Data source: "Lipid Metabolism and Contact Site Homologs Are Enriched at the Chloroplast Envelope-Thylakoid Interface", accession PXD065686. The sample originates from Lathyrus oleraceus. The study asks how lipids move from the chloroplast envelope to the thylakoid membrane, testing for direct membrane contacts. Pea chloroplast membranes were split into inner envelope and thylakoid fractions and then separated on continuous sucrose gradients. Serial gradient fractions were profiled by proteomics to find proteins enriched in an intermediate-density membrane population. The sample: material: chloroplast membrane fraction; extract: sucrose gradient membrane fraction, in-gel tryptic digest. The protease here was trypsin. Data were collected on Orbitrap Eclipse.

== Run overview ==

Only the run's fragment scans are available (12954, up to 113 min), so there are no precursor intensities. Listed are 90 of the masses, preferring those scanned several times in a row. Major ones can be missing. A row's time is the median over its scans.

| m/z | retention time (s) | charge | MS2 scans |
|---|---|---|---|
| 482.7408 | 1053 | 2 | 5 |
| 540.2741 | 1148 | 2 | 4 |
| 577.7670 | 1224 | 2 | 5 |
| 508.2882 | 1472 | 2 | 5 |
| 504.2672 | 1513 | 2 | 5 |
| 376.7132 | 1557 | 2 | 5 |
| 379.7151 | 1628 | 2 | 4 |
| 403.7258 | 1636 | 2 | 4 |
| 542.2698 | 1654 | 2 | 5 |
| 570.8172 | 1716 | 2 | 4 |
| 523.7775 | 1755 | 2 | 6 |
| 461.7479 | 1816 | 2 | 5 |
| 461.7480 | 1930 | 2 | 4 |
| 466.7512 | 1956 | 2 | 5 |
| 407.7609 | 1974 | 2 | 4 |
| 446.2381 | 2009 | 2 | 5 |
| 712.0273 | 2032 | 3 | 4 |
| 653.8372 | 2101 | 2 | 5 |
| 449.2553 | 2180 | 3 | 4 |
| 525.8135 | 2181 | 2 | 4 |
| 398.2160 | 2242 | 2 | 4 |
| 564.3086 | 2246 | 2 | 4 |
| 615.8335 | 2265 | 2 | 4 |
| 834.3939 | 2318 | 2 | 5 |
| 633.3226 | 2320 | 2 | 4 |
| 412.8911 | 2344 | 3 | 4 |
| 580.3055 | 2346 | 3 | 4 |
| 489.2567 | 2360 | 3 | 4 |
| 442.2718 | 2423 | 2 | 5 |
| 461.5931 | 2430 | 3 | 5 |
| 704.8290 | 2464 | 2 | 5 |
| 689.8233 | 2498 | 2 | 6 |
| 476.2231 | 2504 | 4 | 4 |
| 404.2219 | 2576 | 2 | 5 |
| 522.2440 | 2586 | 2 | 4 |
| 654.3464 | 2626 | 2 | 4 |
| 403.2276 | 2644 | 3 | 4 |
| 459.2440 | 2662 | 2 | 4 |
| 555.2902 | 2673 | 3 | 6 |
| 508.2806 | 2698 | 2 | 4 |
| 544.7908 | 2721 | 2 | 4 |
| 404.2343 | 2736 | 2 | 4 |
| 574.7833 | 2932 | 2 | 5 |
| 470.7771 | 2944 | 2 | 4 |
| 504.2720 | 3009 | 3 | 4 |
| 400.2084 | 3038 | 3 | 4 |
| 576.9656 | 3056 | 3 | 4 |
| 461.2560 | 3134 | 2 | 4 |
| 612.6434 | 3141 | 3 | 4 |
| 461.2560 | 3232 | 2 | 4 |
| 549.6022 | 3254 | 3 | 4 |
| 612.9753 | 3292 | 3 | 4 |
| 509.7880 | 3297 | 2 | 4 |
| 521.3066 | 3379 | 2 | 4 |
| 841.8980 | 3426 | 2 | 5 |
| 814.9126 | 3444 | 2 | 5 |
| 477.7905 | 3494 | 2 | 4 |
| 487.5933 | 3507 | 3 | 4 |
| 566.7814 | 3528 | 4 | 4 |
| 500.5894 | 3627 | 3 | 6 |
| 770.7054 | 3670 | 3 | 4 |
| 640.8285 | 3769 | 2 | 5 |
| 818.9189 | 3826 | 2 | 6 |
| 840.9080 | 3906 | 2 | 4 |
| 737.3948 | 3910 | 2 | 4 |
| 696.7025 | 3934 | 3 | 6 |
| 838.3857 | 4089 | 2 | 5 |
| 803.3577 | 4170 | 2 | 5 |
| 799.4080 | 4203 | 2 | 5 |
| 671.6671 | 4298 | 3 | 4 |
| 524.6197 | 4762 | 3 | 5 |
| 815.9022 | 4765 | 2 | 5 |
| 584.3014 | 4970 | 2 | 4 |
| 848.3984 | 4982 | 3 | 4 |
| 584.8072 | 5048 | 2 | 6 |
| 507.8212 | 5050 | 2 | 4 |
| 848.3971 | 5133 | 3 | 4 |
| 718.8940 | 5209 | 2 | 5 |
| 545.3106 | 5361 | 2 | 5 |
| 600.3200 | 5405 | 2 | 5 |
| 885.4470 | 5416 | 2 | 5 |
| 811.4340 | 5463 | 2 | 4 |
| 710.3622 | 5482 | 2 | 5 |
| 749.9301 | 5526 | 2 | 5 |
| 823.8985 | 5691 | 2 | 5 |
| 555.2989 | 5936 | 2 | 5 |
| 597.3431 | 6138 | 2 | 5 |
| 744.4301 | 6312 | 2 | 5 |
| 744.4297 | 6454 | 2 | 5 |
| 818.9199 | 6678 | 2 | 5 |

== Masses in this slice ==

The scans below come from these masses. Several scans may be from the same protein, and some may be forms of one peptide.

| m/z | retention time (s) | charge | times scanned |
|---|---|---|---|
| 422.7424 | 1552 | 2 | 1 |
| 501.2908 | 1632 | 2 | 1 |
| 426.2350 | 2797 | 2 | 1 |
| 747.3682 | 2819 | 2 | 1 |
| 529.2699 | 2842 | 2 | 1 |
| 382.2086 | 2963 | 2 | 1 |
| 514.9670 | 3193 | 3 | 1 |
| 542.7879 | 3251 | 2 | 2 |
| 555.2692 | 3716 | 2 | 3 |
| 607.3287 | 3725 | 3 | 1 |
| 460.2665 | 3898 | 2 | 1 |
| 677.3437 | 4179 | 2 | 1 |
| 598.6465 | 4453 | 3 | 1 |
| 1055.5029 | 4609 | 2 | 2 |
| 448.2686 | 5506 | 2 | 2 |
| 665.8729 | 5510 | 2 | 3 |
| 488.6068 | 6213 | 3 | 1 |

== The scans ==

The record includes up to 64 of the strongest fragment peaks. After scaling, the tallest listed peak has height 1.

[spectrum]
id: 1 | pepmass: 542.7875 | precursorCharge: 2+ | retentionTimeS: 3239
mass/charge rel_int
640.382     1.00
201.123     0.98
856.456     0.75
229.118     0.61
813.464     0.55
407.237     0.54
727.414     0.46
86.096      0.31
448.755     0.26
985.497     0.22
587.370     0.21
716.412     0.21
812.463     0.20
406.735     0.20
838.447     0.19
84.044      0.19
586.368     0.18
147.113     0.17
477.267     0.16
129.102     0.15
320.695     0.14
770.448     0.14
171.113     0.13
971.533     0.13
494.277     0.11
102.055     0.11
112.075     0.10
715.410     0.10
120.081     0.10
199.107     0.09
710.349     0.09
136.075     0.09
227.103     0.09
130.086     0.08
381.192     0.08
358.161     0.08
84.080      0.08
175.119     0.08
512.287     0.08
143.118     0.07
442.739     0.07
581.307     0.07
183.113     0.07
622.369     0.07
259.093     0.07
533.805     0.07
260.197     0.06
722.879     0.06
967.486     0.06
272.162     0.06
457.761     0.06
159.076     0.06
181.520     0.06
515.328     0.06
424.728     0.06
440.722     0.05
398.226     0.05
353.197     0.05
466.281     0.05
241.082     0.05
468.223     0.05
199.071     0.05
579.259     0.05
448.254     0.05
Candidate: VEESPPWIK, secure
Source protein: Tyrosine/serine/threonine protein phosphatase (KIW84_041507, A0A9D4XCS0)
Assigned peaks: 84.044 = E-H2O immonium, 84.080 = K-NH3 immonium, 86.096 = L/I immonium, 102.055 = E immonium, 129.102 = y1-H2O, 130.086 = y1-NH3, 147.113 = y1, 201.123 = a2, 229.118 = b2, 241.082 = int(EE-H2O), 259.093 = int(EE), 260.197 = y2, 320.695 = y5 2+, 358.161 = b3, 381.192 = int(PPW), 468.223 = int(SPPW), 494.277 = int(PPWI), 640.382 = y5, 727.414 = y6, 838.447 = y7-H2O, 856.456 = y7, 967.486 = y8-H2O, 985.497 = y8
Another precursor seems to contribute: IGTPEALNLR, 2+, precursor 542.31. Ions: 171.113 = b2, 175.119 = y1, 272.162 = b3, 515.328 = y4, 586.368 = y5, 715.410 = y6, 812.463 = y7

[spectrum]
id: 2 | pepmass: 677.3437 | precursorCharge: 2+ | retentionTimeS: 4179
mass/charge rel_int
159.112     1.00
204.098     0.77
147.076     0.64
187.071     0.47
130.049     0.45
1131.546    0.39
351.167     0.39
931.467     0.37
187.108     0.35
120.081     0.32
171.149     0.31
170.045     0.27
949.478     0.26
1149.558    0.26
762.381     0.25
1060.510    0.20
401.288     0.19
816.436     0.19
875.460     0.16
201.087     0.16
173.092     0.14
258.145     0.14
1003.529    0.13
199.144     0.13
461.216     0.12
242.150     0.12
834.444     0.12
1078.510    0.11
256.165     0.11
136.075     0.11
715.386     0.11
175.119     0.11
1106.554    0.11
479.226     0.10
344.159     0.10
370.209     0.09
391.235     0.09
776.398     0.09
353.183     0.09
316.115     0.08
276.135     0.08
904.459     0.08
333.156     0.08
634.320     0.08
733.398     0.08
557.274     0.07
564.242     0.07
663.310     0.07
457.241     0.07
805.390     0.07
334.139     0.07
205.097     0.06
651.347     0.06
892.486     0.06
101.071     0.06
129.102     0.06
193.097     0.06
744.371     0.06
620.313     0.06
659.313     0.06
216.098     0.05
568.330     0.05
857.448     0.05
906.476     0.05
Candidate: VVGYSQQLQFGQ, secure
Source protein: AIG1-type G domain-containing protein (KIW84_014572, A0A9D5GZA4)
Assigned peaks: 101.071 = Q immonium, 120.081 = F immonium, 130.049 = y1-NH3, 136.075 = Y immonium, 147.076 = y1, 171.149 = a2, 187.071 = y2-NH3, 199.144 = b2, 204.098 = y2, 205.097 = int(FG), 216.098 = int(SQ), 242.150 = int(QL), 256.165 = b3, 276.135 = int(QF), 333.156 = y3-H2O, 334.139 = y3-NH3, 344.159 = int(SQQ), 351.167 = y3, 370.209 = int(QQL), 457.241 = int(SQQL), 461.216 = y4-H2O, 479.226 = y4, 634.320 = b6, 744.371 = b7-H2O, 762.381 = b7, 857.448 = b8-H2O, 875.460 = b8, 1003.529 = b9

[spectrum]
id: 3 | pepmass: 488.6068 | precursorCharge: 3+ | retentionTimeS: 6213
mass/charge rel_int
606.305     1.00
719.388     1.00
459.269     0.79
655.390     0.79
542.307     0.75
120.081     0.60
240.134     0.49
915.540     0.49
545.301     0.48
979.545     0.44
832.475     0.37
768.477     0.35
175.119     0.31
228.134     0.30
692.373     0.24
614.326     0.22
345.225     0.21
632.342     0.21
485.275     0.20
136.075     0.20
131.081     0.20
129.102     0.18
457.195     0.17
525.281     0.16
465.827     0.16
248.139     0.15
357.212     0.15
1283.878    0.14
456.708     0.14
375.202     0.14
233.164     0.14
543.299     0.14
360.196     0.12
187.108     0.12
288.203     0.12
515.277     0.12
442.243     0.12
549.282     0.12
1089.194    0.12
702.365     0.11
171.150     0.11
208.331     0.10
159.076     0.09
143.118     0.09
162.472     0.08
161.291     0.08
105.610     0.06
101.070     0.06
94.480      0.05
Candidate: ASVVQFLLM[+15.9949]NGLR, secure
Source protein: mTERF protein (KIW84_014278, A0A9D5BMN8)
Assigned peaks: 101.070 = Q immonium, 120.081 = F immonium, 131.081 = a2, 159.076 = b2, 175.119 = y1, 187.108 = int(SV), 228.134 = int(VQ), 240.134 = b3-H2O, 288.203 = y2, 345.225 = y3, 357.212 = b4, 360.196 = y6 2+, 375.202 = int(VQF), 442.243 = y4-NH3, 459.269 = y4, 485.275 = b5, 542.307 = y5-CH4SO, 606.305 = y5, 614.326 = b6-H2O, 632.342 = b6, 655.390 = y6-CH4SO, 702.365 = y6-NH3, 719.388 = y6, 768.477 = y7-CH4SO, 832.475 = y7, 915.540 = y8-CH4SO, 979.545 = y8

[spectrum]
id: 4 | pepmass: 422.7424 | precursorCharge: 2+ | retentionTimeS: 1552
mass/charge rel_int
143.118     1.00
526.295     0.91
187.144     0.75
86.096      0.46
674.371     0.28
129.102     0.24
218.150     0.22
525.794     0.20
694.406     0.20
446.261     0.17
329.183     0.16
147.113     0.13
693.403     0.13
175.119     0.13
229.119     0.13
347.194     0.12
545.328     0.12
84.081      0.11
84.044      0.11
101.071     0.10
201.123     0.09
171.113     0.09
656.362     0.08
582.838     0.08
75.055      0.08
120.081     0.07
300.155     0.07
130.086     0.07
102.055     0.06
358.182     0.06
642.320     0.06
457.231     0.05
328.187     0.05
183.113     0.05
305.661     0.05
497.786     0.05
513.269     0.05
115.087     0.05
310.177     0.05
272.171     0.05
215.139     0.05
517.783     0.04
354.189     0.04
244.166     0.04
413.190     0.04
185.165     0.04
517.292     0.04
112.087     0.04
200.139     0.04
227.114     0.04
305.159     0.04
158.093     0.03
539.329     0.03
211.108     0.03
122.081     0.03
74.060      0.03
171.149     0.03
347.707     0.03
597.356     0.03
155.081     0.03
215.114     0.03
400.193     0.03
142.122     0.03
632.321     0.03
Candidate: GIEVVEAK, secure
Source protein: Malonyl-CoA:ACP transacylase (MAT) domain-containing protein (KIW84_054376, A0A9D4WU58)
Assigned peaks: 84.044 = E-H2O immonium, 84.081 = K-NH3 immonium, 86.096 = L/I immonium, 102.055 = E immonium, 129.102 = y1-H2O, 130.086 = y1-NH3, 143.118 = a2, 147.113 = y1, 171.113 = b2, 200.139 = y2-H2O, 201.123 = y2-NH3, 218.150 = y2, 300.155 = b3, 310.177 = int(EVV-H2O), 328.187 = int(EVV), 329.183 = y3-H2O, 347.194 = y3, 446.261 = y4, 457.231 = int(EVVE), 545.328 = y5, 656.362 = y6-H2O, 674.371 = y6

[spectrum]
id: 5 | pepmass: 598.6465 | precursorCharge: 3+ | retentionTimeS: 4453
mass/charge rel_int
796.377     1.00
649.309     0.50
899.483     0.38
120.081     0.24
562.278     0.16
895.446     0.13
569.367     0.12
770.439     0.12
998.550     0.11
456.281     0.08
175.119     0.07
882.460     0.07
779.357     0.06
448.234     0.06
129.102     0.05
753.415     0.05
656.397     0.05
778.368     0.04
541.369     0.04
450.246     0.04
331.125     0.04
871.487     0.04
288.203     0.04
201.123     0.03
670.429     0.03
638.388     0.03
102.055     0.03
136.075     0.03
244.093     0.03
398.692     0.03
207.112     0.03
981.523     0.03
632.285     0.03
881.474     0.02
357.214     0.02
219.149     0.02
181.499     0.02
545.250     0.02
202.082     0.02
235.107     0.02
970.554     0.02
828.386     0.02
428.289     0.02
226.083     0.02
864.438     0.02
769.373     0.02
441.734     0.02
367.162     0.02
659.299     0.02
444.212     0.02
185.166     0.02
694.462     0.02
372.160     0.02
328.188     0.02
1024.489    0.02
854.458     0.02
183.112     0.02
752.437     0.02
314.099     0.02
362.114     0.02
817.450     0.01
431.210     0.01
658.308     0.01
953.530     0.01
Candidate: KLDVISNEVFSNC[+57.0215]LR, secure
Source protein: Fructose-1,6-bisphosphatase, chloroplastic (FBP, P46275)
Assigned peaks: 102.055 = E immonium, 120.081 = F immonium, 175.119 = y1, 183.112 = int(IS-H2O), 201.123 = int(IS), 202.082 = int(SN), 207.112 = int(FS-CO), 226.083 = int(NE-H2O), 235.107 = int(FS), 244.093 = int(NE), 288.203 = y2, 328.188 = int(LDV), 331.125 = int(SNE), 357.214 = b3, 362.114 = int(SNC[+57.0215]), 398.692 = y6 2+, 428.289 = a4, 431.210 = y3-NH3, 441.734 = b8-NH3 2+, 444.212 = int(ISNE), 448.234 = y3, 450.246 = b8 2+, 456.281 = b4, 541.369 = a5, 545.250 = y4-NH3, 562.278 = y4, 569.367 = b5, 632.285 = y5-NH3, 638.388 = b6-H2O, 649.309 = y5, 656.397 = b6, 752.437 = b7-H2O, 753.415 = b7-NH3, 770.439 = b7, 778.368 = y6-H2O, 779.357 = y6-NH3, 796.377 = y6, 871.487 = a8, 881.474 = b8-H2O, 882.460 = b8-NH3, 895.446 = y7, 899.483 = b8, 970.554 = a9, 981.523 = b9-NH3, 998.550 = b9, 1024.489 = y8

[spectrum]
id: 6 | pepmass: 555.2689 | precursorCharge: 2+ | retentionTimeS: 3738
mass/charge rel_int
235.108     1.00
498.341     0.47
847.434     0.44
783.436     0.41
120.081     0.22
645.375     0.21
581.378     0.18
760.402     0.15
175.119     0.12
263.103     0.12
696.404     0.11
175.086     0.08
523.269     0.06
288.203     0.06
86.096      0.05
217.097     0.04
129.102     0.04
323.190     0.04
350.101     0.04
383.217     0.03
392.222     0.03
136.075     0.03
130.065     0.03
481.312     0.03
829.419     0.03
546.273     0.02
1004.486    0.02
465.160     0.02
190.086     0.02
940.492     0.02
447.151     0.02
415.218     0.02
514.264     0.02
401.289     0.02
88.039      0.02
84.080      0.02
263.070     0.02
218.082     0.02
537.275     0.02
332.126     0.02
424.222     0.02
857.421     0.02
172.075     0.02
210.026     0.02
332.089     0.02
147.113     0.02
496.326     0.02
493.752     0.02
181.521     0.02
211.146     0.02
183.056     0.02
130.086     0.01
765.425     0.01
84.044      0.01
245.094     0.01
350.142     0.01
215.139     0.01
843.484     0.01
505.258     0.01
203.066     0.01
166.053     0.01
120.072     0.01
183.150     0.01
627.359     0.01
Candidate: DFSDM[+15.9949]PLLR, secure
Source protein: AIG1-type G domain-containing protein (KIW84_014572, A0A9D5GZA4)
Assigned peaks: 86.096 = L/I immonium, 88.039 = a1, 120.081 = F immonium, 175.119 = y1, 183.150 = int(PL-CO), 203.066 = int(SD), 211.146 = int(PL), 235.108 = a2, 245.094 = b2-H2O, 263.070 = int(DM[+15.9949]), 263.103 = b2, 288.203 = y2, 323.190 = y5 2+, 332.089 = int(SDM[+15.9949]-H2O), 332.126 = b3-H2O, 350.101 = int(SDM[+15.9949]), 392.222 = y7-CH4SO 2+, 401.289 = y3, 415.218 = y7-H2O 2+, 424.222 = y7 2+, 447.151 = b4-H2O, 465.160 = b4, 481.312 = y4-NH3, 498.341 = y4, 523.269 = precursor-CH4SO 2+, 581.378 = y5-CH4SO, 645.375 = y5, 696.404 = y6-CH4SO, 760.402 = y6, 783.436 = y7-CH4SO, 829.419 = y7-H2O, 847.434 = y7

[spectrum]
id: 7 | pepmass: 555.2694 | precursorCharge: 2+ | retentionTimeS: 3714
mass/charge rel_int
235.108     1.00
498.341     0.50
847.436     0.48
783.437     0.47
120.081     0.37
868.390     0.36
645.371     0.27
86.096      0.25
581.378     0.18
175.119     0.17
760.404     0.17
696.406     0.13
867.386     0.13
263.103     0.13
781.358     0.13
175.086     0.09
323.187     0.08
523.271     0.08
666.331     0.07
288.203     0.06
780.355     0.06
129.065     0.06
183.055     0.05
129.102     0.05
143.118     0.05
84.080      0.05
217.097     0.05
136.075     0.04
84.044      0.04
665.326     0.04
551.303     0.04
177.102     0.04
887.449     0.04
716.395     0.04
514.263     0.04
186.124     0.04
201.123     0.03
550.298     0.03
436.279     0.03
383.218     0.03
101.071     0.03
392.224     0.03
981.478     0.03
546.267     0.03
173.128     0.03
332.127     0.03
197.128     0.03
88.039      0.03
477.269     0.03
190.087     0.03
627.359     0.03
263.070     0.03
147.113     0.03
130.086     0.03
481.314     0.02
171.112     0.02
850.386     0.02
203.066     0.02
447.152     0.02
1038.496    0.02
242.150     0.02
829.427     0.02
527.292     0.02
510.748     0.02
The same precursor as scan 6 and at about the same time. Shared peaks include scan 6's b2, y1, y2, y4, y5, y6 and y7.
Candidate: DFSDM[+15.9949]PLLR, secure
Source protein: AIG1-type G domain-containing protein (KIW84_014572, A0A9D5GZA4)
Assigned peaks: 86.096 = L/I immonium, 88.039 = a1, 120.081 = F immonium, 175.119 = y1, 203.066 = int(SD), 235.108 = a2, 263.070 = int(DM[+15.9949]), 263.103 = b2, 288.203 = y2, 332.127 = b3-H2O, 447.152 = b4-H2O, 481.314 = y4-NH3, 498.341 = y4, 523.271 = precursor-CH4SO 2+, 546.267 = precursor-H2O 2+, 581.378 = y5-CH4SO, 645.371 = y5, 696.406 = y6-CH4SO, 760.404 = y6, 783.437 = y7-CH4SO, 829.427 = y7-H2O, 847.436 = y7

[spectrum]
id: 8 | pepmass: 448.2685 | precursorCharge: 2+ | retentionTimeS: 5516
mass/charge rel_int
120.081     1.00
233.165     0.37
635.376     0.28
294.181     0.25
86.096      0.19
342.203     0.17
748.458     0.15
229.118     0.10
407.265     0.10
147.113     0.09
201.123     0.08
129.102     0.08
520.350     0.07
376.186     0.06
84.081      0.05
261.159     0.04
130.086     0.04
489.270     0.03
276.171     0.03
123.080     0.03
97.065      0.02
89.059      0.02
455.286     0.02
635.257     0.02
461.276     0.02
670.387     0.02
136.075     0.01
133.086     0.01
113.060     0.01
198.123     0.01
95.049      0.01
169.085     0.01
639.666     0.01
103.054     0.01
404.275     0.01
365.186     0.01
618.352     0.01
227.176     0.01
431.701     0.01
Candidate: FLDILFK, secure
Source protein: Small multi-drug export (KIW84_023451, A0A9D4YIX2)
Assigned peaks: 84.081 = K-NH3 immonium, 86.096 = L/I immonium, 120.081 = F immonium, 129.102 = y1-H2O, 130.086 = y1-NH3, 147.113 = y1, 201.123 = int(LD-CO), 227.176 = int(IL), 229.118 = int(LD), 233.165 = a2, 261.159 = b2, 276.171 = y2-H2O, 294.181 = y2, 342.203 = int(LDI), 376.186 = b3, 407.265 = y3, 455.286 = int(LDIL), 461.276 = a4, 489.270 = b4, 520.350 = y4, 618.352 = y5-NH3, 635.376 = y5, 748.458 = y6

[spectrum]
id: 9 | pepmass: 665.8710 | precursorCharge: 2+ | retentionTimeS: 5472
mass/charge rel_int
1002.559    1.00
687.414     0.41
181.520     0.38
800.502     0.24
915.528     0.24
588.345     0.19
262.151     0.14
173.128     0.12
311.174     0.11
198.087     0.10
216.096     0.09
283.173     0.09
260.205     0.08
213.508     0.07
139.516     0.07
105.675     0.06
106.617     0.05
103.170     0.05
Candidate: GASISDIVNLVSR, secure
Source protein: mTERF protein (KIW84_014278, A0A9D5BMN8)
Assigned peaks: 198.087 = b3-H2O, 216.096 = b3, 262.151 = y2, 311.174 = b4-H2O, 588.345 = y5, 687.414 = y6, 800.502 = y7, 915.528 = y8, 1002.559 = y9

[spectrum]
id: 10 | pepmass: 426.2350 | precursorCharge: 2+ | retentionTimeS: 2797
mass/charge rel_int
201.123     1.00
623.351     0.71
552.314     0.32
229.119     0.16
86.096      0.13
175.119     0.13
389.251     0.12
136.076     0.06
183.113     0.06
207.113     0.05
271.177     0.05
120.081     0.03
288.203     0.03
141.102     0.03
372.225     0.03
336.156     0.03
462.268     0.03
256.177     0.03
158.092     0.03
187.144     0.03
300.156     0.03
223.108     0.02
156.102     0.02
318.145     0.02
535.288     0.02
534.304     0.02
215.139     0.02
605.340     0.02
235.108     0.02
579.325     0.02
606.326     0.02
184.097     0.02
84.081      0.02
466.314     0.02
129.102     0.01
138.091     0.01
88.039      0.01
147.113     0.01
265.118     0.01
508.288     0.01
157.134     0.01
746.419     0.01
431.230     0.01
Candidate: DLAYTLR, secure
Source protein: AIG1-type G domain-containing protein (KIW84_014572, A0A9D5GZA4)
Assigned peaks: 86.096 = L/I immonium, 88.039 = a1, 136.076 = Y immonium, 158.092 = y1-NH3, 175.119 = y1, 187.144 = int(TL-CO), 201.123 = a2, 207.113 = int(AY-CO), 215.139 = int(TL), 229.119 = b2, 235.108 = int(AY), 265.118 = int(YT), 271.177 = y2-NH3, 288.203 = y2, 300.156 = b3, 318.145 = int(AYT-H2O), 336.156 = int(AYT), 372.225 = y3-NH3, 389.251 = y3, 534.304 = y4-H2O, 535.288 = y4-NH3, 552.314 = y4, 605.340 = y5-H2O, 606.326 = y5-NH3, 623.351 = y5

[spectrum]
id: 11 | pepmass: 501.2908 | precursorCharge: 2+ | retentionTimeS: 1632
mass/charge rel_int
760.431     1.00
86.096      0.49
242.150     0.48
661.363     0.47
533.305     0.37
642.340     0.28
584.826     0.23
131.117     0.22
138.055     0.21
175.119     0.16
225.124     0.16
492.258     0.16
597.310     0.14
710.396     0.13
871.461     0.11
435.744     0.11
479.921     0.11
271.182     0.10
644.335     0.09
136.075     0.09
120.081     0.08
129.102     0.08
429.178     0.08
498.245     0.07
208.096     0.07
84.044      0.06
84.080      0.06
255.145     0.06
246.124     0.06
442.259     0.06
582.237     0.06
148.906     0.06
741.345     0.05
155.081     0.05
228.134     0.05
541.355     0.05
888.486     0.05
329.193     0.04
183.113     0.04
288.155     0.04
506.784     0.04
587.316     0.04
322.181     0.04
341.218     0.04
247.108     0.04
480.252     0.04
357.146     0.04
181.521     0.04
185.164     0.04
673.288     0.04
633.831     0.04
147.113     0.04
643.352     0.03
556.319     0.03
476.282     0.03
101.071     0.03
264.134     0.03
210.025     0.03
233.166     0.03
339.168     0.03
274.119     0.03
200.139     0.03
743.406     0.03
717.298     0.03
Candidate: LQVQGSTLR, secure
Source protein: Uncharacterized protein (KIW84_055675, A0A9D4X133)
Assigned peaks: 84.044 = Q-NH3 immonium, 86.096 = L/I immonium, 101.071 = Q immonium, 175.119 = y1, 200.139 = int(QV-CO), 225.124 = b2-NH3, 228.134 = int(QV), 242.150 = b2, 322.181 = y6-H2O 2+, 341.218 = b3, 435.744 = y8-H2O 2+, 476.282 = y4, 533.305 = y5, 643.352 = y6-H2O, 644.335 = y6-NH3, 661.363 = y6, 743.406 = y7-NH3, 760.431 = y7, 871.461 = y8-NH3, 888.486 = y8

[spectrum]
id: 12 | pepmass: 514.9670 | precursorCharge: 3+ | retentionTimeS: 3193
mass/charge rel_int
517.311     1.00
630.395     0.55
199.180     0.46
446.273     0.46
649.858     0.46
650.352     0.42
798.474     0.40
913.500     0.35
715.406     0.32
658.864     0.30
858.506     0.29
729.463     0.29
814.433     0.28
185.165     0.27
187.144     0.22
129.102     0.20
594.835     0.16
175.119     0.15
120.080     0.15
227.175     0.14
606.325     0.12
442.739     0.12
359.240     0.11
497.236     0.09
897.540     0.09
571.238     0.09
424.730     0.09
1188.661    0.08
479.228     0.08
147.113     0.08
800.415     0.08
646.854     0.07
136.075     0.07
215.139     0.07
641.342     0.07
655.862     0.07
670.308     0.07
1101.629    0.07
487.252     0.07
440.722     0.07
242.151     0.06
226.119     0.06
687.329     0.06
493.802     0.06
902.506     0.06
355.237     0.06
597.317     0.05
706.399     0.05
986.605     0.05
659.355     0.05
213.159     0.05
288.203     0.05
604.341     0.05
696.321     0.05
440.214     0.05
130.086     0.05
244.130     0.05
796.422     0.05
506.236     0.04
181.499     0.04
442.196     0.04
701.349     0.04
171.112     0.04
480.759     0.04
Candidate: ILQSDKEVIASAIR, secure
Source protein: mTERF protein (KIW84_014278, A0A9D5BMN8)
Assigned peaks: 175.119 = y1, 185.165 = int(VI-CO), 199.180 = a2, 213.159 = int(VI), 227.175 = b2, 242.151 = int(LQ), 244.130 = int(DK), 288.203 = y2, 355.237 = b3, 359.240 = y3, 446.273 = y4, 493.802 = y9 2+, 517.311 = y5, 594.835 = y11 2+, 630.395 = y6, 649.858 = y12-H2O 2+, 650.352 = y12-NH3 2+, 658.864 = y12 2+, 706.399 = y13-H2O 2+, 715.406 = y13 2+, 729.463 = y7, 796.422 = b7-H2O, 814.433 = b7, 858.506 = y8, 913.500 = b8, 986.605 = y9, 1101.629 = y10, 1188.661 = y11

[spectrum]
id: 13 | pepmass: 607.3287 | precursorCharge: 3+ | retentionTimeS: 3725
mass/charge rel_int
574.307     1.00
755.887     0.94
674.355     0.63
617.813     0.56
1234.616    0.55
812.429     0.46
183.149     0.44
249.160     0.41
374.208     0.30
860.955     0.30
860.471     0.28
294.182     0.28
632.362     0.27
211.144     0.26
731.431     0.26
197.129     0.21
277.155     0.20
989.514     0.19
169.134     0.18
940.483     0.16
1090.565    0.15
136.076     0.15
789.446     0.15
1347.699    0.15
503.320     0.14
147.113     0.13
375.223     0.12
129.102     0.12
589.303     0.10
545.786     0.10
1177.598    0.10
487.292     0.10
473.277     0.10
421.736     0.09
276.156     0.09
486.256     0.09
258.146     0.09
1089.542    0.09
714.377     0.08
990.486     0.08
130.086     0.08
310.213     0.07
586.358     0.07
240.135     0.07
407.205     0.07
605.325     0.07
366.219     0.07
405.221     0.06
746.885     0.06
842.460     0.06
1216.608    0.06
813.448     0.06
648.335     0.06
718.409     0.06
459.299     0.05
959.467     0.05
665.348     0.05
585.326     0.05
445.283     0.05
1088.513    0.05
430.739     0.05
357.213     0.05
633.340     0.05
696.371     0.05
Candidate: VPLYIGSTEEVEKVEK, secure
Source protein: Fructose-1,6-bisphosphatase, chloroplastic (FBP, P46275)
Assigned peaks: 129.102 = y1-H2O, 130.086 = y1-NH3, 136.076 = Y immonium, 147.113 = y1, 169.134 = a2, 183.149 = int(PL-CO), 197.129 = b2, 211.144 = int(PL), 249.160 = int(LY-CO), 258.146 = y2-H2O, 276.156 = y2, 277.155 = int(LY), 310.213 = b3, 357.213 = y3-H2O, 366.219 = y6 2+, 374.208 = int(PLY), 375.223 = y3, 421.736 = y7-H2O 2+, 430.739 = y7 2+, 445.283 = a4, 473.277 = b4, 486.256 = y8-H2O 2+, 487.292 = int(PLYI), 503.320 = y4, 545.786 = y9 2+, 574.307 = y15 3+, 586.358 = b5, 589.303 = y10 2+, 617.813 = y11 2+, 632.362 = y5, 665.348 = y12-H2O 2+, 674.355 = y12 2+, 714.377 = b13-H2O 2+, 731.431 = y6, 746.885 = y13-H2O 2+, 755.887 = y13 2+, 812.429 = y14 2+, 813.448 = b8-H2O, 842.460 = y7-H2O, 860.471 = y7, 860.955 = y15 2+, 989.514 = y8, 1089.542 = b10, 1090.565 = y9, 1177.598 = y10, 1216.608 = y11-H2O, 1234.616 = y11, 1347.699 = y12

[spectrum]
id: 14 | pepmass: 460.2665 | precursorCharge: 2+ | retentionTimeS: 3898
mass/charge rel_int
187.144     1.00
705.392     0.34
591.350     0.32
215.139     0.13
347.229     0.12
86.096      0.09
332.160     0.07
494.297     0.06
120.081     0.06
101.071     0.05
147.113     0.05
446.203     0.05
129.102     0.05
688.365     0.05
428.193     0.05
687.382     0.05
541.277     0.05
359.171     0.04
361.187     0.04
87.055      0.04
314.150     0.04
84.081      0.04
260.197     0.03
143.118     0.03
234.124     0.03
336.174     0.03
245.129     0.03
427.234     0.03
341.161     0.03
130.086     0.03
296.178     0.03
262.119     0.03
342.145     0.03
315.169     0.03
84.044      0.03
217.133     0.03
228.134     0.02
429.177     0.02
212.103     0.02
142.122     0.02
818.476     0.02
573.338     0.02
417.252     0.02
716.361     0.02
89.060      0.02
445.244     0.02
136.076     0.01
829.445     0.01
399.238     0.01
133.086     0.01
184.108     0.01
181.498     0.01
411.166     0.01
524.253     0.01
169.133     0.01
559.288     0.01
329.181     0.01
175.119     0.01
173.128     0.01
Candidate: TLNPFSLK, secure
Source protein: Metallo-beta-lactamase domain-containing protein (KIW84_022515, A0A9D4YGH0)
Assigned peaks: 84.081 = K-NH3 immonium, 86.096 = L/I immonium, 87.055 = N immonium, 120.081 = F immonium, 129.102 = y1-H2O, 130.086 = y1-NH3, 147.113 = y1, 184.108 = int(NP-CO), 187.144 = a2, 212.103 = int(NP), 215.139 = b2, 217.133 = int(PF-CO), 228.134 = int(LN), 245.129 = int(PF), 260.197 = y2, 296.178 = y5 2+, 314.150 = int(PFS-H2O), 329.181 = b3, 332.160 = int(PFS), 347.229 = y3, 359.171 = int(NPF), 445.244 = int(PFSL), 446.203 = int(NPFS), 494.297 = y4, 573.338 = y5-H2O, 591.350 = y5, 687.382 = y6-H2O, 688.365 = y6-NH3, 705.392 = y6, 818.476 = y7

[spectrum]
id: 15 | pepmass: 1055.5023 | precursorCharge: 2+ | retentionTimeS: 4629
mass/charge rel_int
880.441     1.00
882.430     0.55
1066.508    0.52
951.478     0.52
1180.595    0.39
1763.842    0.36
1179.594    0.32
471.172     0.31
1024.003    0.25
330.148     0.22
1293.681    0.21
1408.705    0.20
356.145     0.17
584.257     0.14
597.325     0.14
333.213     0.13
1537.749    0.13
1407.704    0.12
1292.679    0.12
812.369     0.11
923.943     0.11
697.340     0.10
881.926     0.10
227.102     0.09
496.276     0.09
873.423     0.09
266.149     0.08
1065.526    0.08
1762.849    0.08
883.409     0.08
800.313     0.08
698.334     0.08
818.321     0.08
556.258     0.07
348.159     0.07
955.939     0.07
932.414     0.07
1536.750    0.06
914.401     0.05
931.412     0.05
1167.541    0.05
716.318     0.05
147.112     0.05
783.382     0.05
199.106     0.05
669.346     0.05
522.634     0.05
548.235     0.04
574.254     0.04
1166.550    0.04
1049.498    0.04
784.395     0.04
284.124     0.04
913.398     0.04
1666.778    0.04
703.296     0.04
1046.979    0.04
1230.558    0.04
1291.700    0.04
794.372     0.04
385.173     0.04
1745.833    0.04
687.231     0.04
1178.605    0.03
Candidate: no confident match
Some peaks fit a peptide that may have been co-isolated: ISM[+15.9949]PEEDLLNAPGETYSVK, 2+, precursor 1055.01. Ions: 147.112 = y1, 333.213 = y3, 348.159 = b3, 496.276 = y4, 574.254 = b5, 597.325 = y5, 703.296 = b6, 818.321 = b7, 880.441 = y8, 931.412 = b8, 951.478 = y9, 1065.526 = y10, 1178.605 = y11

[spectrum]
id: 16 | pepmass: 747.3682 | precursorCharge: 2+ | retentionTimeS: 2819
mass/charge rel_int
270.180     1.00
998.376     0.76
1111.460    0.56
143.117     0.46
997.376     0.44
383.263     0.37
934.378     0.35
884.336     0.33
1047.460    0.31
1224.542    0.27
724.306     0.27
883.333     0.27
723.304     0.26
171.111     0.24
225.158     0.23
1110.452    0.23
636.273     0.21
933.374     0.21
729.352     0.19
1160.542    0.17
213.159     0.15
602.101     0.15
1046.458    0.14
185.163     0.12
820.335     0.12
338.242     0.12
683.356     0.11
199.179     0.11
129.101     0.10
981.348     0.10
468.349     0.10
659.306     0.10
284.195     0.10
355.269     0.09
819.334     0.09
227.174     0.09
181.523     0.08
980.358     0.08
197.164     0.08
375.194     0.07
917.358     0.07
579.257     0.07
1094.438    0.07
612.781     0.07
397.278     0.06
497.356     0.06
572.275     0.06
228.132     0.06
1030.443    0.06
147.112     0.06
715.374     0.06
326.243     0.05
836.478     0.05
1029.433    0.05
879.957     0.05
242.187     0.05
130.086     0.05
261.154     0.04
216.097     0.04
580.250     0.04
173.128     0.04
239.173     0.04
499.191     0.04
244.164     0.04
Candidate: not identified

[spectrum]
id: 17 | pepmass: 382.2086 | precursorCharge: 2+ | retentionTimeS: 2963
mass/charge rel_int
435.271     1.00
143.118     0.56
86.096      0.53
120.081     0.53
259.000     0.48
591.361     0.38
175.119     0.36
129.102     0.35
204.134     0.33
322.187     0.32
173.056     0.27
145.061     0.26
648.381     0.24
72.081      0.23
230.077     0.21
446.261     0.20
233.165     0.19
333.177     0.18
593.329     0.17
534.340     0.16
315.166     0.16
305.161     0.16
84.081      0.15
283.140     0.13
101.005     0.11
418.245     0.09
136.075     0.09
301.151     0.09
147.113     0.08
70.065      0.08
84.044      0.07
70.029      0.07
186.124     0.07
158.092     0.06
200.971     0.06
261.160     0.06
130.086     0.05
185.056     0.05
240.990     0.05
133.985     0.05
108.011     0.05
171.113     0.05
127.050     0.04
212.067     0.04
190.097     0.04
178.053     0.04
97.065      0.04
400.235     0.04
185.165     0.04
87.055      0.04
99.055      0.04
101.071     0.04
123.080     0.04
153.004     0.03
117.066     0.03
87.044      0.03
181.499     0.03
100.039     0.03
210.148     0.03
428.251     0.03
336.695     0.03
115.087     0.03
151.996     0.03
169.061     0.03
Candidate: N[+0.9840]GGVLFR, secure
Source protein: DUF1995 domain-containing protein (KIW84_024099, A0A9D4YIH7)
Assigned peaks: 72.081 = V immonium, 86.096 = L/I immonium, 120.081 = F immonium, 145.061 = a2, 158.092 = y1-NH3, 173.056 = b2, 175.119 = y1, 212.067 = b3-H2O, 230.077 = b3, 233.165 = int(LF-CO), 261.160 = int(LF), 305.161 = y2-NH3, 322.187 = y2, 418.245 = y3-NH3, 435.271 = y3, 534.340 = y4, 591.361 = y5, 648.381 = y6

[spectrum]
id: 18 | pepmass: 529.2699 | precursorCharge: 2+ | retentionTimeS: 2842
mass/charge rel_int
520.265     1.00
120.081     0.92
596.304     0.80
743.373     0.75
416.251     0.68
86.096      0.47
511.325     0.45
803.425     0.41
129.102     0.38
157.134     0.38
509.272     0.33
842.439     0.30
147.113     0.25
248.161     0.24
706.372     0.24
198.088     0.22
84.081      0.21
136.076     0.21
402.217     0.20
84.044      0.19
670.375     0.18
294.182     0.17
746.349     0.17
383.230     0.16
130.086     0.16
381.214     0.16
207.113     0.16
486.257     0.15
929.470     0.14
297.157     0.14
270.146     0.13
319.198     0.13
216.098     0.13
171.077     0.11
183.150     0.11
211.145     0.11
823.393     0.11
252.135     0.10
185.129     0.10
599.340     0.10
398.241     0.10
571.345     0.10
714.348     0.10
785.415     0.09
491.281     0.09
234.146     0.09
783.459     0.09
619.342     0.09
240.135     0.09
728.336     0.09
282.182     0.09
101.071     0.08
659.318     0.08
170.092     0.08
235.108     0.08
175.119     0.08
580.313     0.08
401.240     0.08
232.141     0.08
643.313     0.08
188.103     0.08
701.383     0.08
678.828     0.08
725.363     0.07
Candidate: QSVFSGASFK, secure
Source protein: DUF1995 domain-containing protein (KIW84_024099, A0A9D4YIH7)
Assigned peaks: 84.044 = Q-NH3 immonium, 84.081 = K-NH3 immonium, 101.071 = a1, 120.081 = F immonium, 129.102 = y1-H2O, 130.086 = y1-NH3, 147.113 = y1, 188.103 = a2, 198.088 = b2-H2O, 207.113 = int(FS-CO), 216.098 = b2, 235.108 = int(FS), 294.182 = y2, 297.157 = b3-H2O, 381.214 = y3, 509.272 = y5, 520.265 = precursor-H2O 2+, 596.304 = y6, 659.318 = b7-H2O, 725.363 = y7-H2O, 743.373 = y7, 746.349 = b8-H2O, 842.439 = y8, 929.470 = y9
Another precursor seems to contribute: ALLEKDIPSGNTISK, 3+, precursor 529.30. Ions: 185.129 = b2, 234.146 = y2, 619.342 = y6, 670.375 = b6, 706.372 = y7, 783.459 = b7, 803.425 = y8

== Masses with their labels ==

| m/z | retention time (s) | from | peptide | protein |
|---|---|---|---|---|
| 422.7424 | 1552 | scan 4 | GIEVVEAK | Malonyl-CoA:ACP transacylase (MAT) domain-containing protein (A0A9D4WU58) |
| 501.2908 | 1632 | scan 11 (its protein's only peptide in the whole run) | LQVQGSTLR | Uncharacterized protein (A0A9D4X133) (rests on one peptide) |
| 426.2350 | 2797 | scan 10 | DLAYTLR | AIG1-type G domain-containing protein (A0A9D5GZA4) |
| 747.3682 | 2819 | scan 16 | unknown | - |
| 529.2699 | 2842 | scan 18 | QSVFSGASFK | DUF1995 domain-containing protein (A0A9D4YIH7) |
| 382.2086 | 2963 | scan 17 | N[+0.9840]GGVLFR | DUF1995 domain-containing protein (A0A9D4YIH7) |
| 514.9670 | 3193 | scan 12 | ILQSDKEVIASAIR | mTERF protein (A0A9D5BMN8) |
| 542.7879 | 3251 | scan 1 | VEESPPWIK | Tyrosine/serine/threonine protein phosphatase (A0A9D4XCS0) |
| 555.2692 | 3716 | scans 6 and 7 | DFSDM[+15.9949]PLLR | AIG1-type G domain-containing protein (A0A9D5GZA4) |
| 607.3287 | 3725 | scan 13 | VPLYIGSTEEVEKVEK | FBP |
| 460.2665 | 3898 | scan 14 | TLNPFSLK | Metallo-beta-lactamase domain-containing protein (A0A9D4YGH0) |
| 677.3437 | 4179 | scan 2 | VVGYSQQLQFGQ | AIG1-type G domain-containing protein (A0A9D5GZA4) |
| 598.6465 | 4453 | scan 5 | KLDVISNEVFSNC[+57.0215]LR | FBP |
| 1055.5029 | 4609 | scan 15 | unknown | - |
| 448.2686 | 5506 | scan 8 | FLDILFK | Small multi-drug export (A0A9D4YIX2) |
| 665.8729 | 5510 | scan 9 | GASISDIVNLVSR | mTERF protein (A0A9D5BMN8) |
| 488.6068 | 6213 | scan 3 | ASVVQFLLM[+15.9949]NGLR | mTERF protein (A0A9D5BMN8) |

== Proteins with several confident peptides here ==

- Scans 2, 6, 7 and 10: 3 peptides of AIG1-type G domain-containing protein (KIW84_014572, A0A9D5GZA4). These scans cover residues 922-930, 1290-1296 and 1444-1455 of its 1455 residues.
- Scans 3, 9 and 12: 3 peptides of mTERF protein (KIW84_014278, A0A9D5BMN8). These scans cover residues 119-131, 154-167 and 318-330 of its 382 residues.
- Scans 5 and 13: 2 peptides of Fructose-1,6-bisphosphatase, chloroplastic (FBP, P46275). These scans cover residues 130-144 and 389-404 of its 407 residues.
- Scans 17 and 18: 2 peptides of DUF1995 domain-containing protein (KIW84_024099, A0A9D4YIH7). These scans cover residues 166-175 and 284-290 of its 330 residues.